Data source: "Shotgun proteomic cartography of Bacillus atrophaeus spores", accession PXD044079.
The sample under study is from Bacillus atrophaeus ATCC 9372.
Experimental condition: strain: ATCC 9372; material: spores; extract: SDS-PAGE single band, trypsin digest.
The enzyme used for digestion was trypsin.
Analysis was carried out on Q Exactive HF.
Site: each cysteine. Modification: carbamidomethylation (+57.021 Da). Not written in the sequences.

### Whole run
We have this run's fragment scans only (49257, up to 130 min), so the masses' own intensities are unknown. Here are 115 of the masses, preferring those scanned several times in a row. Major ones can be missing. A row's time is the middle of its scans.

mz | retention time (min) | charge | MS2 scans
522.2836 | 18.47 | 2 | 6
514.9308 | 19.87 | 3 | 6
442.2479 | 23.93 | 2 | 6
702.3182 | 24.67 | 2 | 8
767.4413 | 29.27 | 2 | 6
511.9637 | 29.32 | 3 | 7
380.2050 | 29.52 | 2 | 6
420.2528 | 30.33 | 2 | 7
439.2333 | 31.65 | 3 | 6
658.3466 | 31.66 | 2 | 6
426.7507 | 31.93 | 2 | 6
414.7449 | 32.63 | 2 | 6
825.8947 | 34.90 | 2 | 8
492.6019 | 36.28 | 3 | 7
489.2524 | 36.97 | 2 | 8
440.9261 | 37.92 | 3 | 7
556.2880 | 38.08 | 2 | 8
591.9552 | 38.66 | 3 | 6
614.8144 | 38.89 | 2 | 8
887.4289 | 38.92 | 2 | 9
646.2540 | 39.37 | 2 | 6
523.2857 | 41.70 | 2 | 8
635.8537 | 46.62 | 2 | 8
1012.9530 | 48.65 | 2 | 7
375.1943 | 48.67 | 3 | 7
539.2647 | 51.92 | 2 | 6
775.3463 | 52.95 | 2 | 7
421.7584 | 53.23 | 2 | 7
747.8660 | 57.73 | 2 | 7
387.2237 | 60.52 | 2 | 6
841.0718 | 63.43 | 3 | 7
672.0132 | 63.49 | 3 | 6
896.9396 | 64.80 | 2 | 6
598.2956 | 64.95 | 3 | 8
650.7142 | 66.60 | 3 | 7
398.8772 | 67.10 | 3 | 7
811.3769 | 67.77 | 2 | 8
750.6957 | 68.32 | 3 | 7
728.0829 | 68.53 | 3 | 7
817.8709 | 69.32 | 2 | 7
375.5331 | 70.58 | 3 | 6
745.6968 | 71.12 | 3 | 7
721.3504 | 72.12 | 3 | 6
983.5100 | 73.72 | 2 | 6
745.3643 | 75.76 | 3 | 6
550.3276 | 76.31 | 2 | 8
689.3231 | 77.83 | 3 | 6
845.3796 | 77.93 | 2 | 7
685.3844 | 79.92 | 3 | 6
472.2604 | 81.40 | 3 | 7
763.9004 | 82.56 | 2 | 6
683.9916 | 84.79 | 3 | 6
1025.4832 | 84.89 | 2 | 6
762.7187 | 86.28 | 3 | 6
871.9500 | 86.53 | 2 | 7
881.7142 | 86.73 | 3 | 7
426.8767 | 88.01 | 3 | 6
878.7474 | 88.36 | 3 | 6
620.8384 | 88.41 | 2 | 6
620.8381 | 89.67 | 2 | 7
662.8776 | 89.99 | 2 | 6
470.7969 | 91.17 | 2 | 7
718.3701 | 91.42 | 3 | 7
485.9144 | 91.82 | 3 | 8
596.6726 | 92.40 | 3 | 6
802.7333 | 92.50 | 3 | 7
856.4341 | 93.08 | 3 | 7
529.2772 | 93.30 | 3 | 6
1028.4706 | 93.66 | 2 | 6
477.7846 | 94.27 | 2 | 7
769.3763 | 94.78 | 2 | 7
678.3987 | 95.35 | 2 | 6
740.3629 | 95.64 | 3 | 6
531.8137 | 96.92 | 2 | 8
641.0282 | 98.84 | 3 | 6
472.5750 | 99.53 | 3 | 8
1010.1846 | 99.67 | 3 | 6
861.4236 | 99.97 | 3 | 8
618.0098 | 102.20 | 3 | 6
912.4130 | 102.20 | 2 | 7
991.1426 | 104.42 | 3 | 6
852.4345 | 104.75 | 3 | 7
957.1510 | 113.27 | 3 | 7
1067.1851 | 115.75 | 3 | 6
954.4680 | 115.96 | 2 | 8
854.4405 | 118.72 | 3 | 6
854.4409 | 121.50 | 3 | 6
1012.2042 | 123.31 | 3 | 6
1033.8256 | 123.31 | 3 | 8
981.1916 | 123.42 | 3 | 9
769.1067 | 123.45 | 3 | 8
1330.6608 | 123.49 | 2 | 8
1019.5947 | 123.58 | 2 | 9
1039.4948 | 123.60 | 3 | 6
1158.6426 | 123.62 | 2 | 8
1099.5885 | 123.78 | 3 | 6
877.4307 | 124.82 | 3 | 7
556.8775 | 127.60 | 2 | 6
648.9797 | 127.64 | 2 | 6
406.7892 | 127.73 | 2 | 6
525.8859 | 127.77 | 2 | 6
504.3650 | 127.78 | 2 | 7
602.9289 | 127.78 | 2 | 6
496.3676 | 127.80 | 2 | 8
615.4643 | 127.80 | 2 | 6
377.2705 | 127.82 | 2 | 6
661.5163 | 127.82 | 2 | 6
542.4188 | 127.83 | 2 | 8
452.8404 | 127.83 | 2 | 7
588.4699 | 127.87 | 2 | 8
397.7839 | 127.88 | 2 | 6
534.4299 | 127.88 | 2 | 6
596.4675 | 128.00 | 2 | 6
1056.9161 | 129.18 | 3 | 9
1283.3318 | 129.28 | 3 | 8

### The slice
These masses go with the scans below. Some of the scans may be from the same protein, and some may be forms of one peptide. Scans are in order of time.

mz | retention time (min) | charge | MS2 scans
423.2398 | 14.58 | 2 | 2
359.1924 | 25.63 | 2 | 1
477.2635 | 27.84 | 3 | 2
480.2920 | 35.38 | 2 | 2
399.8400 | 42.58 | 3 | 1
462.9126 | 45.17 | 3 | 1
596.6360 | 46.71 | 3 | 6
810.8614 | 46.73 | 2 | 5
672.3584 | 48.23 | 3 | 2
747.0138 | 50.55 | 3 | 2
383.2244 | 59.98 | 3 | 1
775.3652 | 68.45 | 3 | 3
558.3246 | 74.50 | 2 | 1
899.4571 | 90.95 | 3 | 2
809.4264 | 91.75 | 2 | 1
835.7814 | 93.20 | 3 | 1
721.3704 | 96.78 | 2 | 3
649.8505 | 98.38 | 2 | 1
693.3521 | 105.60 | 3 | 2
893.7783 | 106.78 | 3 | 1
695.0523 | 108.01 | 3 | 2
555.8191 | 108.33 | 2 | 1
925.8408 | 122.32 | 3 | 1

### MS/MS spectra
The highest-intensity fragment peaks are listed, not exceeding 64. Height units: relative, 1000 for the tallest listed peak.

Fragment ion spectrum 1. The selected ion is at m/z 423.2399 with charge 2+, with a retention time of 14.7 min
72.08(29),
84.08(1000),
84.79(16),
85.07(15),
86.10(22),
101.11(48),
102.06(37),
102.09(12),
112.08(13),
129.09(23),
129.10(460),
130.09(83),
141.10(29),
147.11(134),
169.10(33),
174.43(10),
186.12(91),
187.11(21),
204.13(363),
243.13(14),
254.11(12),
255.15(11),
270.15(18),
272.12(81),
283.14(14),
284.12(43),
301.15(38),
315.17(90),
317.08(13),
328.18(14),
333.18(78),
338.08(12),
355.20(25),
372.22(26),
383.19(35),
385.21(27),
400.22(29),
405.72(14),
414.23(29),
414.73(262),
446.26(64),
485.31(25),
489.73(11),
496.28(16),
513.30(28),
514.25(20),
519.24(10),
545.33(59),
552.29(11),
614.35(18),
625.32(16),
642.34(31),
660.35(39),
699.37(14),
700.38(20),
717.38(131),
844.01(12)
Leading candidate: KGDVLEGK
Reliability: secure
Source protein: 30S ribosomal protein S1 (rpsA, A0ABN3ZBF6)
Interpreted peaks:
- immonium V, 72.08
- immonium K-NH3, 84.08
- immonium L/I, 86.10
- a1, 101.11
- immonium E, 102.06
- y1-H2O, 129.10
- y1-NH3, 130.09
- y1, 147.11
- b2-NH3, 169.10
- b2, 186.12
- y2-NH3, 187.11
- y2, 204.13
- int GDV, 272.12
- b3-H2O, 283.14
- b3-NH3, 284.12
- b3, 301.15
- y3-H2O, 315.17
- int DVL, 328.18
- y3, 333.18
- a4, 372.22
- b4-NH3, 383.19
- int GDVL, 385.21
- b4, 400.22
- precursor-H2O++, 414.23
- precursor-NH3++, 414.73
- y4, 446.26
- a5, 485.31
- b5-NH3, 496.28
- b5, 513.30
- y5, 545.33
- a6, 614.35
- b6-NH3, 625.32
- b6, 642.34
- y6, 660.35
- b7, 699.37
- y7, 717.38

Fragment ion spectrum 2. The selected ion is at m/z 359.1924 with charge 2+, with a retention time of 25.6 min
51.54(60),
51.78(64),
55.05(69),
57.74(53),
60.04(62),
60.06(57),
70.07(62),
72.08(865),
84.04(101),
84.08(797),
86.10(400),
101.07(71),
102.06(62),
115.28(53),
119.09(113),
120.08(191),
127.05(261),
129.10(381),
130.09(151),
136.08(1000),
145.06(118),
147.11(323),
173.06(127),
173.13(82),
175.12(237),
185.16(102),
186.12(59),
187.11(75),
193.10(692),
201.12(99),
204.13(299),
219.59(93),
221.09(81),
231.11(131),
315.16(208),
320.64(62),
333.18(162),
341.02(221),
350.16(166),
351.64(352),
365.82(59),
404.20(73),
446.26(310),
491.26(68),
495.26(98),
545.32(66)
Against scan 1, the neutral mass is about 128.09 Da lighter. The peaks in common include that scan's y1, y2, y3, y4 and y5. Moved by the same mass: that scan's b3 to 173.06 (b2 here).
Leading candidate: GDVLEGK
Reliability: secure
Source protein: 30S ribosomal protein S1 (rpsA, A0ABN3ZBF6)
Interpreted peaks:
- immonium V, 72.08
- immonium E-H2O, 84.04
- immonium K-NH3, 84.08
- immonium L/I, 86.10
- immonium E, 102.06
- y1-H2O, 129.10
- y1-NH3, 130.09
- a2, 145.06
- y1, 147.11
- b2, 173.06
- y2-H2O, 186.12
- y2-NH3, 187.11
- y2, 204.13
- y3-H2O, 315.16
- y3, 333.18
- y4, 446.26
- y5, 545.32

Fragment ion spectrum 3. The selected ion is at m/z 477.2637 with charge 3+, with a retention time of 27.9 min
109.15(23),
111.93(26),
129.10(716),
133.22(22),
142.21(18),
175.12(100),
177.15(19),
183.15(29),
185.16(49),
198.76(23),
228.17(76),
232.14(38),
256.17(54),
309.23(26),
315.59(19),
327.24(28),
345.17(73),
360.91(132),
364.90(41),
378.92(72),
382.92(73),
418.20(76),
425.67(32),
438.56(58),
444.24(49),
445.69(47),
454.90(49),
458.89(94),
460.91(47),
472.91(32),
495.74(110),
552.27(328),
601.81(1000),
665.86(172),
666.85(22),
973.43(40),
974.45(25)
Leading candidate: VKVLSVDRDNER
Reliability: secure
Source protein: 30S ribosomal protein S1 (rpsA, A0ABN3ZBF6)
Interpreted peaks:
- y1, 175.12
- b2, 228.17
- b3-H2O, 309.23
- b3, 327.24
- y5++, 345.17
- y3, 418.20
- y11+++, 444.24
- y8++, 495.74
- y9++, 552.27
- y10++, 601.81
- y11++, 665.86
- y8-NH3, 973.43

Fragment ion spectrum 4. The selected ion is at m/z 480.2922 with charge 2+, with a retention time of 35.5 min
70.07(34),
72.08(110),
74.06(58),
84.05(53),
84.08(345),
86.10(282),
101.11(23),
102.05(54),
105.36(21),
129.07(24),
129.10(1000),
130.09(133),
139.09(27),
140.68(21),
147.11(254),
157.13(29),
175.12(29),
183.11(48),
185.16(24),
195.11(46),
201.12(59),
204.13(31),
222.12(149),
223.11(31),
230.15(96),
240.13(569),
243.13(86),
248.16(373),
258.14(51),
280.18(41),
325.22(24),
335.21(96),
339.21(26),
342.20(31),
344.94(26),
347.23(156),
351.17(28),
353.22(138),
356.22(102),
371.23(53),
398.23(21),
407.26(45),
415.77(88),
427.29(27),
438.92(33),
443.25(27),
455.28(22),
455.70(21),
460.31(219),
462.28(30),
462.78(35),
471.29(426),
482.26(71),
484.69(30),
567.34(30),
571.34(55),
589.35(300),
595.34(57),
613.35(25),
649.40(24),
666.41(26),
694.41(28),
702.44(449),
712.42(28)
Leading candidate: EKIELVTK
Reliability: secure
Source protein: Oxidoreductase (BATR1942_20795, A0ABM5M4I1)
Interpreted peaks:
- immonium V, 72.08
- immonium T, 74.06
- immonium E-H2O, 84.05
- immonium K-NH3, 84.08
- immonium L/I, 86.10
- immonium K, 101.11
- a1, 102.05
- y1-H2O, 129.10
- y1-NH3, 130.09
- y1, 147.11
- int VT-H2O, 183.11
- int VT, 201.12
- a2, 230.15
- b2-H2O, 240.13
- int IE, 243.13
- y2, 248.16
- b2, 258.14
- int ELV, 342.20
- y3, 347.23
- b3-H2O, 353.22
- int IEL, 356.22
- b3, 371.23
- b7-H2O++, 398.23
- y7-NH3++, 407.26
- y7++, 415.77
- int ELVT, 443.25
- y4, 460.31
- precursor-H2O++, 471.29
- b4-H2O, 482.26
- y5-H2O, 571.34
- y5, 589.35
- b5-H2O, 595.34
- b6-H2O, 694.41
- y6, 702.44
- b6, 712.42

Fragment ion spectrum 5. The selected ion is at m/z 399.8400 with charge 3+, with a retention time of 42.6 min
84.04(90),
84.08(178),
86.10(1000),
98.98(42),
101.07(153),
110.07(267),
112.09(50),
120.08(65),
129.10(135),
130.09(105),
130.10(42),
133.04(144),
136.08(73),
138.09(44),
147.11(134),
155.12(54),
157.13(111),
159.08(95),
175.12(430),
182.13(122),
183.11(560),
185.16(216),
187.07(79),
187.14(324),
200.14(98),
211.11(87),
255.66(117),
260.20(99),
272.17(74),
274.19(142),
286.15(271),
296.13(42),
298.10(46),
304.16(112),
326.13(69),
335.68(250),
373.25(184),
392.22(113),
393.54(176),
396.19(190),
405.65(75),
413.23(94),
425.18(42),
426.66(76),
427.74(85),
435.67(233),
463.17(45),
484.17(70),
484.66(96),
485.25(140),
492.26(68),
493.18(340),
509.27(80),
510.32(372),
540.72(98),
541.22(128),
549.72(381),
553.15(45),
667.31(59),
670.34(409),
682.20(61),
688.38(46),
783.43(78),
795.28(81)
Leading candidate: VLDVNEGEER with a calcium ion in place of two protons (+37.947 Da) (unlocalised)
Reliability: probable
Source protein: 30S ribosomal protein S1 (rpsA, A0ABN3ZBF6)
Interpreted peaks:
- immonium E-H2O, 84.04
- immonium L/I, 86.10
- immonium R-NH3, 112.09
- y1, 175.12
- a2, 185.16
- y2-H2O, 286.15
- y2, 304.16
- y7-H2O++, 426.66
- y7++, 435.67
- y8-H2O++, 484.17
- y8-NH3++, 484.66
- y8++, 493.18
- y9-H2O++, 540.72
- y9-H2O++ isotope, 541.22
- y9++, 549.72
- b6, 670.34

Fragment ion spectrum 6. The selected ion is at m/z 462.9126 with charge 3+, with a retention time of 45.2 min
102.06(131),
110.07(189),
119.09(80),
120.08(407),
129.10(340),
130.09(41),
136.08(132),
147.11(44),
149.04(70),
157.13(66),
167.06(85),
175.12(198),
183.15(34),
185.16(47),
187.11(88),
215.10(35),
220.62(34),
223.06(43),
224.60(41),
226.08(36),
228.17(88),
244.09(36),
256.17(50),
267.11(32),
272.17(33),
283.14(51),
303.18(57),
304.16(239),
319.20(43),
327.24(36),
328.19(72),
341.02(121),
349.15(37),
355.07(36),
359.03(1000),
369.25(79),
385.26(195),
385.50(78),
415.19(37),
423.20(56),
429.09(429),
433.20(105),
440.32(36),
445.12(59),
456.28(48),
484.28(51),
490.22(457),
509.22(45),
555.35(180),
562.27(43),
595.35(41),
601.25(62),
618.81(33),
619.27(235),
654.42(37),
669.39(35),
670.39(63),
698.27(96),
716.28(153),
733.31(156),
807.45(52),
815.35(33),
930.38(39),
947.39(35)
Leading candidate: VKVLDVNEGEER
Reliability: secure
Source protein: 30S ribosomal protein S1 (rpsA, A0ABN3ZBF6)
Interpreted peaks:
- immonium E, 102.06
- y1, 175.12
- b2, 228.17
- y2, 304.16
- b6-NH3++, 319.20
- b3, 327.24
- int VLD, 328.19
- y3-H2O, 415.19
- y3, 433.20
- b4, 440.32
- int KVLD, 456.28
- y4, 490.22
- b5, 555.35
- y5-H2O, 601.25
- y5, 619.27
- b6, 654.42
- y6-NH3, 716.28
- y6, 733.31
- y7-NH3, 815.35
- y8-NH3, 930.38

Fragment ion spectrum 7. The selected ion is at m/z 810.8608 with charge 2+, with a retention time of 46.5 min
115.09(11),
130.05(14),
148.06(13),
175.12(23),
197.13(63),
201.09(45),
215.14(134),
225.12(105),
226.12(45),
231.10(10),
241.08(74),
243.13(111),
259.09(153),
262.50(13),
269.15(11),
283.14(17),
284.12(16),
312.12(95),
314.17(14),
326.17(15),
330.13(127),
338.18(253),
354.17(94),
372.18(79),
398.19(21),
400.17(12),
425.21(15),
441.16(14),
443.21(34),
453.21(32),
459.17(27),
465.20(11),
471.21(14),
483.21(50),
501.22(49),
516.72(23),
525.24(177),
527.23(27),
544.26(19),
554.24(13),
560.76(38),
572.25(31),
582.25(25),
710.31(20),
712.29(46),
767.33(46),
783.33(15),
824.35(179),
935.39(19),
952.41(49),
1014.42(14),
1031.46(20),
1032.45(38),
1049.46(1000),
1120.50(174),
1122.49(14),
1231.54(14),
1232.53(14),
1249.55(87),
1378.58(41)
Leading candidate: ELEEAPQGGQEDYR
Reliability: secure
Source protein: 30S ribosomal protein S1 (rpsA, A0ABN3ZBF6)
Interpreted peaks:
- y1, 175.12
- int EA, 201.09
- a2, 215.14
- b2-H2O, 225.12
- int PQ, 226.12
- int EE-CO, 231.10
- int EE-H2O, 241.08
- b2, 243.13
- int EE, 259.09
- int PQG, 283.14
- int EEA-H2O, 312.12
- int EEA, 330.13
- y2, 338.18
- b3-H2O, 354.17
- b3, 372.18
- int LEEA, 443.21
- y3, 453.21
- b4-H2O, 483.21
- b4, 501.22
- y9-NH3++, 516.72
- y9++, 525.24
- a5, 544.26
- b5-H2O, 554.24
- y10++, 560.76
- b5, 572.25
- y4, 582.25
- y5, 710.31
- y6, 767.33
- y7, 824.35
- y8, 952.41
- y9-H2O, 1031.46
- y9, 1049.46
- y10, 1120.50
- y11-H2O, 1231.54
- y11-H2O isotope, 1232.53
- y11, 1249.55
- y12, 1378.58

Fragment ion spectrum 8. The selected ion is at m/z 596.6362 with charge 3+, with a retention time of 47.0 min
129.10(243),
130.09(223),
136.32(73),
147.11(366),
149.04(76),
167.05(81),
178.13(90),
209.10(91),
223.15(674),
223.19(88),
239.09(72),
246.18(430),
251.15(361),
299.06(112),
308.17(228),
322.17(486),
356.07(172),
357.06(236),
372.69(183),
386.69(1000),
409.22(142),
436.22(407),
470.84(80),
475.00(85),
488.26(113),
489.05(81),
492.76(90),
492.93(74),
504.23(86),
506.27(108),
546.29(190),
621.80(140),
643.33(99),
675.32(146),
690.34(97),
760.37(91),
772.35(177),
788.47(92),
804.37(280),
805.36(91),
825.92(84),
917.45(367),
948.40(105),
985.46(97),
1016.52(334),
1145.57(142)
Leading candidate: HIGTPHEVLEEGQDVK
Reliability: secure
Source protein: 30S ribosomal protein S1 (rpsA, A0ABN3ZBF6)
Interpreted peaks:
- y1-H2O, 129.10
- y1-NH3, 130.09
- y1, 147.11
- a2, 223.15
- y2, 246.18
- b2, 251.15
- b3, 308.17
- b6++, 322.17
- b7++, 386.69
- b4, 409.22
- b8++, 436.22
- b5-H2O, 488.26
- b9++, 492.76
- b5, 506.27
- y5, 546.29
- b11++, 621.80
- b6, 643.33
- y6, 675.32
- y12++, 690.34
- y14-H2O++, 760.37
- y7, 804.37
- y15++, 825.92
- y8, 917.45
- y9, 1016.52
- y10, 1145.57

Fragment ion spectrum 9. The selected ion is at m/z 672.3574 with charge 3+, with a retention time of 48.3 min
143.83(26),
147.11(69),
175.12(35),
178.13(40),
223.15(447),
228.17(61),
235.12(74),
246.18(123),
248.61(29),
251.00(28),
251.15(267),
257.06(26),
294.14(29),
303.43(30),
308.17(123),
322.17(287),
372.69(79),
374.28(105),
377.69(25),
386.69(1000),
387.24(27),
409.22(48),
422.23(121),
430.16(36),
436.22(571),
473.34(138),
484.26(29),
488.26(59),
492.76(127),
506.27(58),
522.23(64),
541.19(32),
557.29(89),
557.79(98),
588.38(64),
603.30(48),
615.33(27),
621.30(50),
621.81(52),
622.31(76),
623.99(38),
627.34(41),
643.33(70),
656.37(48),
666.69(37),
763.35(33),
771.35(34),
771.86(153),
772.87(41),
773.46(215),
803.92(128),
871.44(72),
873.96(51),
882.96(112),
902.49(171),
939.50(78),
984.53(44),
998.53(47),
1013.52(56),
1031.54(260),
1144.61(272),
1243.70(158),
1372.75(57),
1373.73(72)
Relative to scan 8, the neutral mass is about 227.16 Da heavier. Shared peaks include scan 8's b6, b6++, b7++, b8++, b9++, b11++, y1 and y2. Moved by the same mass: that scan's y5 to 773.46 (y7 here), y6 to 902.49 (y8 here), y7 to 1031.54 (y9 here), y8 to 1144.61 (y10 here), y9 to 1243.70 (y11 here).
Leading candidate: HIGTPHEVLEEGQDVKVK
Reliability: secure
Source protein: 30S ribosomal protein S1 (rpsA, A0ABN3ZBF6)
Interpreted peaks:
- y1, 147.11
- a2, 223.15
- y2-H2O, 228.17
- int PH, 235.12
- y2, 246.18
- b2, 251.15
- b3, 308.17
- b6++, 322.17
- y3, 374.28
- b7-H2O++, 377.69
- b7++, 386.69
- b4, 409.22
- b8++, 436.22
- y4, 473.34
- b5-H2O, 488.26
- b9++, 492.76
- b5, 506.27
- b10++, 557.29
- b10++ isotope, 557.79
- y5, 588.38
- b11++, 621.81
- b11++ isotope, 622.31
- b6, 643.33
- precursor-NH3+++, 666.69
- b14-NH3++, 763.35
- b14++, 771.86
- y7, 773.46
- y14++, 803.92
- b8, 871.44
- y16-H2O++, 873.96
- y16++, 882.96
- y8, 902.49
- y17++, 939.50
- b9, 984.53
- y9-H2O, 1013.52
- y9, 1031.54
- y10, 1144.61
- y11, 1243.70
- y12, 1372.75

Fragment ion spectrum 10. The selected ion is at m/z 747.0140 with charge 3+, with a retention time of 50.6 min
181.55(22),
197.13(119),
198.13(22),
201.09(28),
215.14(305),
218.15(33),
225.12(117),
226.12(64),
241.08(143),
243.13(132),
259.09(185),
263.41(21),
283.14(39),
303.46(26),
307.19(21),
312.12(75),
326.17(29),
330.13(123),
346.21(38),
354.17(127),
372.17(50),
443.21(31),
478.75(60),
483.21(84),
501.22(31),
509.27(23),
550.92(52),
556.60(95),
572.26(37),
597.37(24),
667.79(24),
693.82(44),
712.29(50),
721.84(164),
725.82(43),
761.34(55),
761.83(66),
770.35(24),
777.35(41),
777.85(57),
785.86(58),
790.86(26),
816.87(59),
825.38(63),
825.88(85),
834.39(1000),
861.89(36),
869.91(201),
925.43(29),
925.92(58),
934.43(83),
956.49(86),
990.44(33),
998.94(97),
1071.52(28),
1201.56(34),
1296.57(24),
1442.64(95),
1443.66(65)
Against scan 7, this peptide measures about 618.31 Da heavier. The peaks in common include that scan's b2, b3, b4 and b5. Moved by the same mass, divided by the ion's charge: scan 7's y2 to 956.49 (y7 here), y3 to 1071.52 (y8 here), y9++ to 834.39 (y14++ here), y10++ to 869.91 (y15++ here).
Leading candidate: ELEEAPQGGQEDYRQYQAK
Reliability: secure
Source protein: 30S ribosomal protein S1 (rpsA, A0ABN3ZBF6)
Interpreted peaks:
- int EA, 201.09
- a2, 215.14
- y2, 218.15
- b2-H2O, 225.12
- int PQ, 226.12
- int EE-H2O, 241.08
- b2, 243.13
- int EE, 259.09
- int PQG, 283.14
- int EEA-H2O, 312.12
- int EEA, 330.13
- y3, 346.21
- b3-H2O, 354.17
- b3, 372.17
- int LEEA, 443.21
- y7++, 478.75
- b4-H2O, 483.21
- b4, 501.22
- y4, 509.27
- b5, 572.26
- y12++, 721.84
- y13-NH3++, 777.35
- y13-NH3++ isotope, 777.85
- y13++, 785.86
- y14-H2O++, 825.38
- y14-NH3++, 825.88
- y14++, 834.39
- y15++, 869.91
- y16-H2O++, 925.43
- y16-NH3++, 925.92
- y16++, 934.43
- y7, 956.49
- y17-NH3++, 990.44
- y17++, 998.94
- y8, 1071.52

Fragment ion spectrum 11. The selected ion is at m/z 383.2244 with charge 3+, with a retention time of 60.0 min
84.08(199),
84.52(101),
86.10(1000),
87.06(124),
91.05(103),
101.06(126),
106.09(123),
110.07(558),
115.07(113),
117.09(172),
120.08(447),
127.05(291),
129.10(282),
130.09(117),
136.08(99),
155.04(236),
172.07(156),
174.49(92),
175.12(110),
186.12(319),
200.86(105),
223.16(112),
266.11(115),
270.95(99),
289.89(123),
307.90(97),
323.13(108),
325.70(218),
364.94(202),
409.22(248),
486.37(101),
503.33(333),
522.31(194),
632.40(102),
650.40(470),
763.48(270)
Leading candidate: GNNVLFSLRK
Reliability: probable
Source protein: Enoyl-CoA hydratase (BATR1942_07160, A0ABM5LWT6)
Interpreted peaks:
- immonium K-NH3, 84.08
- immonium L/I, 86.10
- immonium N, 87.06
- immonium F, 120.08
- y1-H2O, 129.10
- y1-NH3, 130.09
- b2-NH3, 155.04
- b2, 172.07
- y5++, 325.70
- y4, 503.33
- y5-H2O, 632.40
- y5, 650.40
- y6, 763.48

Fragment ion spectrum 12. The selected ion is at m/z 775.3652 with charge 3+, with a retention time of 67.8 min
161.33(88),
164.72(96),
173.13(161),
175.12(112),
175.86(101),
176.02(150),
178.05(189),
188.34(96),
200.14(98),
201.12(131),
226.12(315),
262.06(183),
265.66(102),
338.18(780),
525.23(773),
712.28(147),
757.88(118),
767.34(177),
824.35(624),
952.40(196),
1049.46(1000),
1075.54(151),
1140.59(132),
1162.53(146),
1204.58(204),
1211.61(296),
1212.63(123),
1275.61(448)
Relative to scan 7, this peptide measures about 703.37 Da heavier. The peaks in common include scan 7's y1, y2, y6, y7, y8, y9 and y9++. Moved by the same mass: scan 7's b3 to 1075.54 (b9 here), b4 to 1204.58 (b10 here), b5 to 1275.61 (b11 here).
Leading candidate: ISLSM[+15.9949]RELEEAPQGGQEDYR
Reliability: probable
Source protein: 30S ribosomal protein S1 (rpsA, A0ABN3ZBF6)
Interpreted peaks:
- a2, 173.13
- y1, 175.12
- b2, 201.12
- int PQ, 226.12
- y2, 338.18
- y9++, 525.23
- y6, 767.34
- y7, 824.35
- y8, 952.40
- y9, 1049.46
- b9, 1075.54
- b10-CH4SO, 1140.59
- b10, 1204.58
- b11, 1275.61

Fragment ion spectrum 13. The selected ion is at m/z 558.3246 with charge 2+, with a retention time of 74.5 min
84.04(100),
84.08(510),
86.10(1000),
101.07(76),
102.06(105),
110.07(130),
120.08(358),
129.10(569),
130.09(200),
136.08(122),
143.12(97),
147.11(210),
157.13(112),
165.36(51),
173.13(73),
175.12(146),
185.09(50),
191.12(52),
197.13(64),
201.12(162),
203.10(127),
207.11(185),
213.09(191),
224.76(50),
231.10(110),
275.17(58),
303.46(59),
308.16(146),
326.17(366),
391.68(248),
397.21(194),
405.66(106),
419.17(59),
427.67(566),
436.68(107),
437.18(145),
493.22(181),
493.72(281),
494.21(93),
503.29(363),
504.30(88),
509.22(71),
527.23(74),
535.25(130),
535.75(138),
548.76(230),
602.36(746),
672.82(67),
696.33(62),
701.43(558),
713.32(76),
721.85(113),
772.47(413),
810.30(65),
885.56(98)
Leading candidate: ETIAVVTLNR
Reliability: secure
Source protein: Enoyl-CoA hydratase (BATR1942_07160, A0ABM5LWT6)
Interpreted peaks:
- immonium E-H2O, 84.04
- immonium L/I, 86.10
- a1, 102.06
- int VT-CO, 173.13
- y1, 175.12
- int VT, 201.12
- a2, 203.10
- b2-H2O, 213.09
- b2, 231.10
- b3-H2O, 326.17
- b4-H2O, 397.21
- y4, 503.29
- y5, 602.36
- y6, 701.43
- y7, 772.47

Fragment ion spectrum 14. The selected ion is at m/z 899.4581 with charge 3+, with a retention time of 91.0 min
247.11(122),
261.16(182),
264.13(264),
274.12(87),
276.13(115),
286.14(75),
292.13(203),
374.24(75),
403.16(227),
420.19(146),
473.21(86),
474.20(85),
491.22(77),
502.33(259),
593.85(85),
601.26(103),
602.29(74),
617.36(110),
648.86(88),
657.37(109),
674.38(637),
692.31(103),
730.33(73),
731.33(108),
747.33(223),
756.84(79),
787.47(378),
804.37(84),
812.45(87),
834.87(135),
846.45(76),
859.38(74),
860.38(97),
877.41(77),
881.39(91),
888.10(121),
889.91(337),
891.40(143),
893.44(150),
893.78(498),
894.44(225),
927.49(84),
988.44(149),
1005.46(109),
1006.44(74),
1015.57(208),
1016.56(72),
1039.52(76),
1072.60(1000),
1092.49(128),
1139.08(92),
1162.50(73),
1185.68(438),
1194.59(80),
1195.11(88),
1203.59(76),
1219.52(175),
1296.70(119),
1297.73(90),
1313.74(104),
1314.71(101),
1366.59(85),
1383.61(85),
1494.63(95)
Leading candidate: QYQAKEEQSSGFQLGDLIGDKLNK
Reliability: secure
Source protein: 30S ribosomal protein S1 (rpsA, A0ABN3ZBF6)
Interpreted peaks:
- y2, 261.16
- a2, 264.13
- b2-H2O, 274.12
- int FQ, 276.13
- int LGD, 286.14
- b2, 292.13
- y3, 374.24
- b3-NH3, 403.16
- b3, 420.19
- b4-H2O, 473.21
- b4-NH3, 474.20
- b4, 491.22
- y4, 502.33
- b5-NH3, 602.29
- y5, 617.36
- y12-NH3++, 648.86
- y12++, 657.37
- y6, 674.38
- b12++, 692.31
- b6-NH3, 731.33
- b13-H2O++, 747.33
- y7, 787.47
- b14-NH3++, 804.37
- y16++, 846.45
- b7-H2O, 859.38
- b7-NH3, 860.38
- b7, 877.41
- b16-H2O++, 889.91
- precursor-H2O+++, 893.44
- precursor-NH3+++, 893.78
- b8-NH3, 988.44
- b8, 1005.46
- y9, 1015.57
- y19++, 1039.52
- y10, 1072.60
- b9, 1092.49
- y21++, 1139.08
- b10-NH3, 1162.50
- y11, 1185.68
- y22-NH3++, 1194.59
- b11-NH3, 1219.52
- y12-NH3, 1296.70
- y12, 1313.74
- b12-NH3, 1366.59
- b12, 1383.61
- b13-NH3, 1494.63

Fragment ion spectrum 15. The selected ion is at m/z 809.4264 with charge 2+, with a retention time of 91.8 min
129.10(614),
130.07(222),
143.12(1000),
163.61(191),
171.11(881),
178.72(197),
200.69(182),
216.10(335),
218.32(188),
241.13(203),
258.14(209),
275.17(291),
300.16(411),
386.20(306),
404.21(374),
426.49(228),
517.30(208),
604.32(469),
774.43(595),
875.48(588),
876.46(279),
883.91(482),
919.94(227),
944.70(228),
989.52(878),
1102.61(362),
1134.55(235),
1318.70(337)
Leading candidate: GLETDLNTGLSIEQK
Reliability: probable
Source protein: Enoyl-CoA hydratase (BATR1942_07160, A0ABM5LWT6)
Interpreted peaks:
- y1-H2O, 129.10
- a2, 143.12
- b2, 171.11
- int NT, 216.10
- y2-NH3, 258.14
- y2, 275.17
- b3, 300.16
- y3-H2O, 386.20
- y3, 404.21
- y4, 517.30
- y5, 604.32
- y7, 774.43
- y8, 875.48
- y9, 989.52
- y10, 1102.61
- y12, 1318.70

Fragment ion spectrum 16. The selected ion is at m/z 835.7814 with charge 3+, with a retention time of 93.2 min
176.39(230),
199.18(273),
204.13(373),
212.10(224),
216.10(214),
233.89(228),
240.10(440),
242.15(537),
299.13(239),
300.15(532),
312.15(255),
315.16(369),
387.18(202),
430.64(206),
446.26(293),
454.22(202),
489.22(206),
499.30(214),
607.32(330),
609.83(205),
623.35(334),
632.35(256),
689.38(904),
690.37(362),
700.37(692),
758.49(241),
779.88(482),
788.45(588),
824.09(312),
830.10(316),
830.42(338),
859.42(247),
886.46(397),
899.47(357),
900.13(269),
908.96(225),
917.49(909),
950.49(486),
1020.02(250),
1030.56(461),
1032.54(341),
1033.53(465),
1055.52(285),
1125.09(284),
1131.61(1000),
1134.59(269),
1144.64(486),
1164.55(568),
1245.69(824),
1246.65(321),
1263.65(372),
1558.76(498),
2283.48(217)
Leading candidate: EQTNKKQEFLQTLEVGSVLEGK
Reliability: probable
Source protein: 30S ribosomal protein S1 (rpsA, A0ABN3ZBF6)
Interpreted peaks:
- y2, 204.13
- b2-H2O, 240.10
- int LEG, 300.15
- y3-H2O, 315.16
- y4, 446.26
- int NKKQ, 499.30
- y6, 632.35
- y7, 689.38
- y8, 788.45
- precursor-NH3+++, 830.10
- y9-H2O, 899.47
- b15++, 908.96
- y9, 917.49
- y10, 1030.56
- y11, 1131.61
- b10, 1246.65

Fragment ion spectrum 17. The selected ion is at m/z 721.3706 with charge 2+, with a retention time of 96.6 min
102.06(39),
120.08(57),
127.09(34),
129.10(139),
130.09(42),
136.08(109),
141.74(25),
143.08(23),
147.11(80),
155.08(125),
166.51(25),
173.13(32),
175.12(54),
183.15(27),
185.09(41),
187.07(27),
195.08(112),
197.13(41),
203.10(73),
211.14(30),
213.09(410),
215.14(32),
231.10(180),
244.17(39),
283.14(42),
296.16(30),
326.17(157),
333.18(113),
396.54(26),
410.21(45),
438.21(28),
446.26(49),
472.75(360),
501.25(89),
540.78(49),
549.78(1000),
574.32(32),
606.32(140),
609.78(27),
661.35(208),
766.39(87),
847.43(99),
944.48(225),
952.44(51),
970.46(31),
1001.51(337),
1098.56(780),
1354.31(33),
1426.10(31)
Leading candidate: ETLPGPWSQIGEK
Reliability: secure
Source protein: 30S ribosomal protein S1 (rpsA, A0ABN3ZBF6)
Interpreted peaks:
- a1, 102.06
- int PG-CO, 127.09
- y1-H2O, 129.10
- y1-NH3, 130.09
- y1, 147.11
- int PG, 155.08
- int LP-CO, 183.15
- int GE, 187.07
- int TL-H2O, 197.13
- a2, 203.10
- int LP, 211.14
- b2-H2O, 213.09
- int TL, 215.14
- b2, 231.10
- b3-H2O, 326.17
- y3, 333.18
- int PGPW, 438.21
- y4, 446.26
- y8++, 472.75
- y9++, 501.25
- y10-H2O++, 540.78
- y10++, 549.78
- y5, 574.32
- y11++, 606.32
- y6, 661.35
- y7, 847.43
- y8, 944.48
- y9, 1001.51
- y10, 1098.56

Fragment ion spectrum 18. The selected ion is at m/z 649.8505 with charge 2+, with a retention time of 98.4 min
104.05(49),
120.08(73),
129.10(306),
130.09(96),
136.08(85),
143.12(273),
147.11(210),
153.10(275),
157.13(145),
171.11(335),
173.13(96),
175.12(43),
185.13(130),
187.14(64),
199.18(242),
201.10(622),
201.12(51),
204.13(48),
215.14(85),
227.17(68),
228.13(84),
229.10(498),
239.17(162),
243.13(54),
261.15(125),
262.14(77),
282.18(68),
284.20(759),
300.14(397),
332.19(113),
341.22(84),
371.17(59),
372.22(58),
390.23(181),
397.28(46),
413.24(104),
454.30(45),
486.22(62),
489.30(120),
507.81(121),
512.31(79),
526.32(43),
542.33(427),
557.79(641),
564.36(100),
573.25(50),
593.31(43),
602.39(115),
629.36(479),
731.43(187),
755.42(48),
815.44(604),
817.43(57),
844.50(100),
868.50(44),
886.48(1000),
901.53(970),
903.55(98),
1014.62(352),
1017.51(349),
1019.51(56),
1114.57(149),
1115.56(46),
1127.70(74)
Leading candidate: IAPMAWSPLAGGK
Reliability: secure
Source protein: Oxidoreductase (BATR1942_20795, A0ABM5M4I1)
Interpreted peaks:
- immonium M, 104.05
- y1-H2O, 129.10
- y1-NH3, 130.09
- y1, 147.11
- a2, 157.13
- b2, 185.13
- y2, 204.13
- y3, 261.15
- b3, 282.18
- int APM, 300.14
- y4, 332.19
- int WSP, 371.17
- int PMAW, 486.22
- y6, 542.33
- y11++, 557.79
- int PMAWS, 573.25
- y12++, 593.31
- y7, 629.36
- y8, 815.44
- y9, 886.48
- y10, 1017.51
- y11, 1114.57
Probable co-eluting peptide: GLLIGIELVKDK, 2+, precursor 649.41. Ions: b2 171.11, y2 262.14, b3 284.20, y3 390.23, b4 397.28, b5 454.30, y4 489.30, y5 602.39, y6 731.43, y8 901.53, y9 1014.62, y10 1127.70

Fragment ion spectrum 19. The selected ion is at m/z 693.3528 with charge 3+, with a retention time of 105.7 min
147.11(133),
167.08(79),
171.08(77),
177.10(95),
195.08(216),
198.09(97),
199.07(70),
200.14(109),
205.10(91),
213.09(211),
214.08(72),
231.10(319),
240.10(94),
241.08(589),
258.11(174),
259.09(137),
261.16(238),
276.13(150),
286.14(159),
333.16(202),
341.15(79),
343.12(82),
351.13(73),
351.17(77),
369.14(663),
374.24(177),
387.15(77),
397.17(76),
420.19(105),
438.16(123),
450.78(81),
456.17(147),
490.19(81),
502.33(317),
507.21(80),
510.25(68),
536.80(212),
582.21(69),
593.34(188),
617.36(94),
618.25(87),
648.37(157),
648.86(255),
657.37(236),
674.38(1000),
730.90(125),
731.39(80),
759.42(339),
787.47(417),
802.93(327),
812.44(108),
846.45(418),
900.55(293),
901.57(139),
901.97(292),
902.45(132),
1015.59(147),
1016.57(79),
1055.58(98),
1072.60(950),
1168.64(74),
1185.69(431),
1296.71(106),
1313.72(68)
Compared with scan 14, this peptide measures about 618.32 Da lighter. Recurring here: scan 14's y5, y6, y7, y9, y10, y11, y12++ and y16++. Moved by the same mass: that scan's b7 to 259.09 (b2 here), b8 to 387.15 (b3 here).
Leading candidate: EEQSSGFQLGDLIGDKLNK
Reliability: secure
Source protein: 30S ribosomal protein S1 (rpsA, A0ABN3ZBF6)
Interpreted peaks:
- y1, 147.11
- int GF-CO, 177.10
- int GF, 205.10
- a2, 231.10
- int EQ-H2O, 240.10
- b2-H2O, 241.08
- int EQ, 258.11
- b2, 259.09
- y2, 261.16
- int FQ, 276.13
- int LGD, 286.14
- int GFQ, 333.16
- b3-H2O, 369.14
- y3, 374.24
- b3, 387.15
- int SGFQ, 420.19
- y8++, 450.78
- b4-H2O, 456.17
- y4, 502.33
- y10++, 536.80
- y11++, 593.34
- y5, 617.36
- y12-H2O++, 648.37
- y12-NH3++, 648.86
- y12++, 657.37
- y6, 674.38
- y13++, 730.90
- y14++, 759.42
- y7, 787.47
- y15++, 802.93
- y16++, 846.45
- y8, 900.55
- y17-NH3++, 901.97
- y9, 1015.59
- y10-NH3, 1055.58
- y10, 1072.60
- y11-NH3, 1168.64
- y11, 1185.69
- y12-NH3, 1296.71

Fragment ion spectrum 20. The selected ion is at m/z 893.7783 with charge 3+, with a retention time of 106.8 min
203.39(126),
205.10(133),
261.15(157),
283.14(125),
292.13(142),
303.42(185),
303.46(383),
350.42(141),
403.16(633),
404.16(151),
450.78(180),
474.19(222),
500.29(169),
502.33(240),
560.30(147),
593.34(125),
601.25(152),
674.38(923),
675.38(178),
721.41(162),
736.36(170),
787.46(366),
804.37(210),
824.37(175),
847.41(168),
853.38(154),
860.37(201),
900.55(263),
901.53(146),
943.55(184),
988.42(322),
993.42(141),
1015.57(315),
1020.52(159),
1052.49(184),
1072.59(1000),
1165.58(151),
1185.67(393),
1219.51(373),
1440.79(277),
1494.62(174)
Against scan 14, this peptide measures about 17.04 Da lighter. The peaks in common include scan 14's y2, y4, y6, y7, y9, y10 and y11. Moved by the same mass: scan 14's b4 to 474.19, b7 to 860.37, b8 to 988.42.
Leading candidate: [-17.0265]-QYQAKEEQSSGFQLGDLIGDKLNK
Reliability: secure
Source protein: 30S ribosomal protein S1 (rpsA, A0ABN3ZBF6)
Interpreted peaks:
- int GF, 205.10
- y2, 261.15
- int YQ, 292.13
- b3, 403.16
- y8++, 450.78
- b4, 474.19
- y4, 502.33
- y11++, 593.34
- b11-H2O++, 601.25
- y6, 674.38
- y7, 787.46
- b14++, 804.37
- b15-NH3++, 824.37
- b7, 860.37
- y8, 900.55
- b8, 988.42
- y9, 1015.57
- y10, 1072.59
- y11, 1185.67
- b11, 1219.51
- b13, 1494.62

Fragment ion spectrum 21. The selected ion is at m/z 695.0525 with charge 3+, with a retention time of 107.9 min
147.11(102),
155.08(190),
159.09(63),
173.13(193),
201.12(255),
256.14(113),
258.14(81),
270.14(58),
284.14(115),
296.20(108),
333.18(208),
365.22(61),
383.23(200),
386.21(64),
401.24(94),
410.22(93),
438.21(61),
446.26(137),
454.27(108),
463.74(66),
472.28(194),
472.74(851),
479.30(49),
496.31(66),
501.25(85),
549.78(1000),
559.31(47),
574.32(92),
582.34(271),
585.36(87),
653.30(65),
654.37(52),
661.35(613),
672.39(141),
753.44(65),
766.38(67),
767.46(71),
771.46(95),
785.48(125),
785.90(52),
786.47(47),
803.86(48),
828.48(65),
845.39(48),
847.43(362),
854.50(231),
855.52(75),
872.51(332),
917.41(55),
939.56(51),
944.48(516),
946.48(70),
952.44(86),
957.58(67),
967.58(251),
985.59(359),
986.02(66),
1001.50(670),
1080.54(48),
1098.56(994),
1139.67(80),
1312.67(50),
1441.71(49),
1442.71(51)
Compared with scan 17, the neutral mass is about 641.41 Da heavier. The peaks in common include that scan's y6, y7, y8, y8++, y9, y9++, y10 and y10++. Moved by the same mass: that scan's b2 to 872.51 (b8 here).
Leading candidate: ISLSIKETLPGPWSQIGEK
Reliability: secure
Source protein: 30S ribosomal protein S1 (rpsA, A0ABN3ZBF6)
Interpreted peaks:
- y1, 147.11
- int PG, 155.08
- immonium W, 159.09
- a2, 173.13
- b2, 201.12
- int PW-CO, 256.14
- y2-H2O, 258.14
- int PW, 284.14
- b3-H2O, 296.20
- y3, 333.18
- int LPGP, 365.22
- b4-H2O, 383.23
- b4, 401.24
- int PGPW, 438.21
- y4, 446.26
- y8-H2O++, 463.74
- int IKET, 472.28
- y8++, 472.74
- b5-H2O, 496.31
- y9++, 501.25
- y10++, 549.78
- y5, 574.32
- int PGPWSQ, 653.30
- y6, 661.35
- b7-H2O, 753.44
- b7, 771.46
- y7, 847.43
- b8-H2O, 854.50
- b8, 872.51
- y8, 944.48
- b9-H2O, 967.58
- b9, 985.59
- y9, 1001.50
- y10-H2O, 1080.54
- y10, 1098.56
- b11, 1139.67

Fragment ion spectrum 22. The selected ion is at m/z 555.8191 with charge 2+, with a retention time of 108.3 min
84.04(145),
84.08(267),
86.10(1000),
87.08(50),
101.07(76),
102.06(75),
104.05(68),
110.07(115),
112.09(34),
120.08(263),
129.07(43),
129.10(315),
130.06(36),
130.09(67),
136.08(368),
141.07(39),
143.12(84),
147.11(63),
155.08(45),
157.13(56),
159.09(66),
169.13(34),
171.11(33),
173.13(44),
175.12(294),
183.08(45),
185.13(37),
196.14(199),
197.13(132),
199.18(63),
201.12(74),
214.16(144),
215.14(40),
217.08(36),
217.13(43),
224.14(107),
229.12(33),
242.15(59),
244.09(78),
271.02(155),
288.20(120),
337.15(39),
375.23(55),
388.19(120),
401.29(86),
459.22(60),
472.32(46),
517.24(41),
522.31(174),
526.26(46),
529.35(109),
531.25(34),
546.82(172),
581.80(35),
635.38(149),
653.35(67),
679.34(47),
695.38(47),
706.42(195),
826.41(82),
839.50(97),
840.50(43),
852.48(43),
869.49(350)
Leading candidate: QLYALFSIR
Reliability: secure
Source protein: DUF2515 domain-containing protein (BATR1942_09010, A0ABM5LXS1)
Interpreted peaks:
- immonium Q-NH3, 84.04
- immonium L/I, 86.10
- a1, 101.07
- immonium R-NH3, 112.09
- immonium F, 120.08
- immonium Y, 136.08
- int AL-CO, 157.13
- int SI-CO, 173.13
- y1, 175.12
- int AL, 185.13
- int SI, 201.12
- a2, 214.16
- b2-H2O, 224.14
- b2, 242.15
- y2, 288.20
- y3, 375.23
- b3-NH3, 388.19
- b4-NH3, 459.22
- y4, 522.31
- precursor-H2O++, 546.82
- y5, 635.38
- y6, 706.42
- y7, 869.49

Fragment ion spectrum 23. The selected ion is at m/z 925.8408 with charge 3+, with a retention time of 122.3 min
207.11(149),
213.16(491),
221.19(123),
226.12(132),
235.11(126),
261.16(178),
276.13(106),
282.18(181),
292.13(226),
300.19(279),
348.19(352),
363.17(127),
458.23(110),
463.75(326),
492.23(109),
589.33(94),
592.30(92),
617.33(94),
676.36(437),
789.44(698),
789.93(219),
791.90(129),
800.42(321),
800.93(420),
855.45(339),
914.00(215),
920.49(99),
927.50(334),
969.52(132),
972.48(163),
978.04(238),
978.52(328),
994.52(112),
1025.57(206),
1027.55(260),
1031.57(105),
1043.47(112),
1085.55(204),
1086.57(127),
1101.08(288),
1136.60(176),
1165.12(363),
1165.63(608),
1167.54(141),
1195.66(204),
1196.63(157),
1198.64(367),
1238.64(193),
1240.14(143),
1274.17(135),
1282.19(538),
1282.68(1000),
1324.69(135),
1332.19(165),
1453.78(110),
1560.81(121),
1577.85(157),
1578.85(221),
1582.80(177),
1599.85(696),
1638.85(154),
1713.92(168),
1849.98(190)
Leading candidate: LVSFGAFVEILPGVEGLVHISQISNK plus a sodium ion in place of a proton (+21.982 Da), site not determined
Reliability: probable
Source protein: 30S ribosomal protein S1 (rpsA, A0ABN3ZBF6)
Interpreted peaks:
- int SF-CO, 207.11
- b2, 213.16
- int SF, 235.11
- y2, 261.16
- int FGA, 276.13
- b3-H2O, 282.18
- int SFG, 292.13
- b3, 300.19
- y3, 348.19
- y8++, 463.75
- y5, 589.33
- y6, 676.36
- y7, 789.44
- y18-NH3++, 969.52
- b9, 972.48
- y18++, 978.04
- y9, 1025.57
- y19++, 1027.55
- b10, 1085.55
- y20++, 1101.08
- y21++, 1136.60
- y22++, 1165.12
- y11, 1195.66
- b11, 1198.64
- y23++, 1238.64
- y24++, 1282.19
- y24++ isotope, 1282.68
- y12, 1324.69
- y15-NH3, 1560.81
- y15, 1577.85
- y15 isotope, 1578.85
- b18, 1849.98

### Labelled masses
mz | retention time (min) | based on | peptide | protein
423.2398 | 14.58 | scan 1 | KGDVLEGK | rpsA
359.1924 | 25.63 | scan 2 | GDVLEGK | rpsA
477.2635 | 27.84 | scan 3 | VKVLSVDRDNER | rpsA
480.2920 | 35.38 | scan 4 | EKIELVTK | Oxidoreductase (A0ABM5M4I1)
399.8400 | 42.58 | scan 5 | VLDVNEGEER + a calcium ion in place of two protons (+37.947 Da) (site open) | rpsA
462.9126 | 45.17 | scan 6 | VKVLDVNEGEER | rpsA
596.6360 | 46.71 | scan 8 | HIGTPHEVLEEGQDVK | rpsA
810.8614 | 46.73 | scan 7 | ELEEAPQGGQEDYR | rpsA
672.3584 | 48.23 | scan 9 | HIGTPHEVLEEGQDVKVK | rpsA
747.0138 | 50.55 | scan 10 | ELEEAPQGGQEDYRQYQAK | rpsA
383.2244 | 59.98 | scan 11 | GNNVLFSLRK | Enoyl-CoA hydratase (A0ABM5LWT6)
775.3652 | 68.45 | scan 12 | ISLSM[+15.9949]RELEEAPQGGQEDYR | rpsA
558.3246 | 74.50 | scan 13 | ETIAVVTLNR | Enoyl-CoA hydratase (A0ABM5LWT6)
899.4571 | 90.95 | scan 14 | QYQAKEEQSSGFQLGDLIGDKLNK | rpsA
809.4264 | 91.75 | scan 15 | GLETDLNTGLSIEQK | Enoyl-CoA hydratase (A0ABM5LWT6)
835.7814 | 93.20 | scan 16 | EQTNKKQEFLQTLEVGSVLEGK | rpsA
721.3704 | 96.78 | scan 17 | ETLPGPWSQIGEK | rpsA
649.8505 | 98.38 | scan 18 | IAPMAWSPLAGGK | Oxidoreductase (A0ABM5M4I1)
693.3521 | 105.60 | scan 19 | EEQSSGFQLGDLIGDKLNK | rpsA
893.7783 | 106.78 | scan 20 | [-17.0265]-QYQAKEEQSSGFQLGDLIGDKLNK | rpsA
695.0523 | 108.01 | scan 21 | ISLSIKETLPGPWSQIGEK | rpsA
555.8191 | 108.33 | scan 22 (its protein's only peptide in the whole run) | QLYALFSIR | DUF2515 domain-containing protein (A0ABM5LXS1) (rests on one peptide)
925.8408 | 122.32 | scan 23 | LVSFGAFVEILPGVEGLVHISQISNK with a sodium ion in place of a proton (+21.982 Da) (unlocalised) | rpsA

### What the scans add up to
- Scans 1, 2, 3, 5, 6, 7, 8, 9, 10, 12, 14, 16, 17, 19, 20, 21 and 23: 16 peptides of 30S ribosomal protein S1 (rpsA, A0ABN3ZBF6). These scans cover residues 173-194, 239-269, 272-279 and 283-380 of its 382 residues.
- Scans 4 and 18: 2 peptides of Oxidoreductase (BATR1942_20795, A0ABM5M4I1). These scans cover residues 74-81 and 204-216 of its 300 residues.
- Scans 11, 13 and 15: 3 peptides of Enoyl-CoA hydratase (BATR1942_07160, A0ABM5LWT6). These scans cover residues 2-21 and 217-231 of its 260 residues.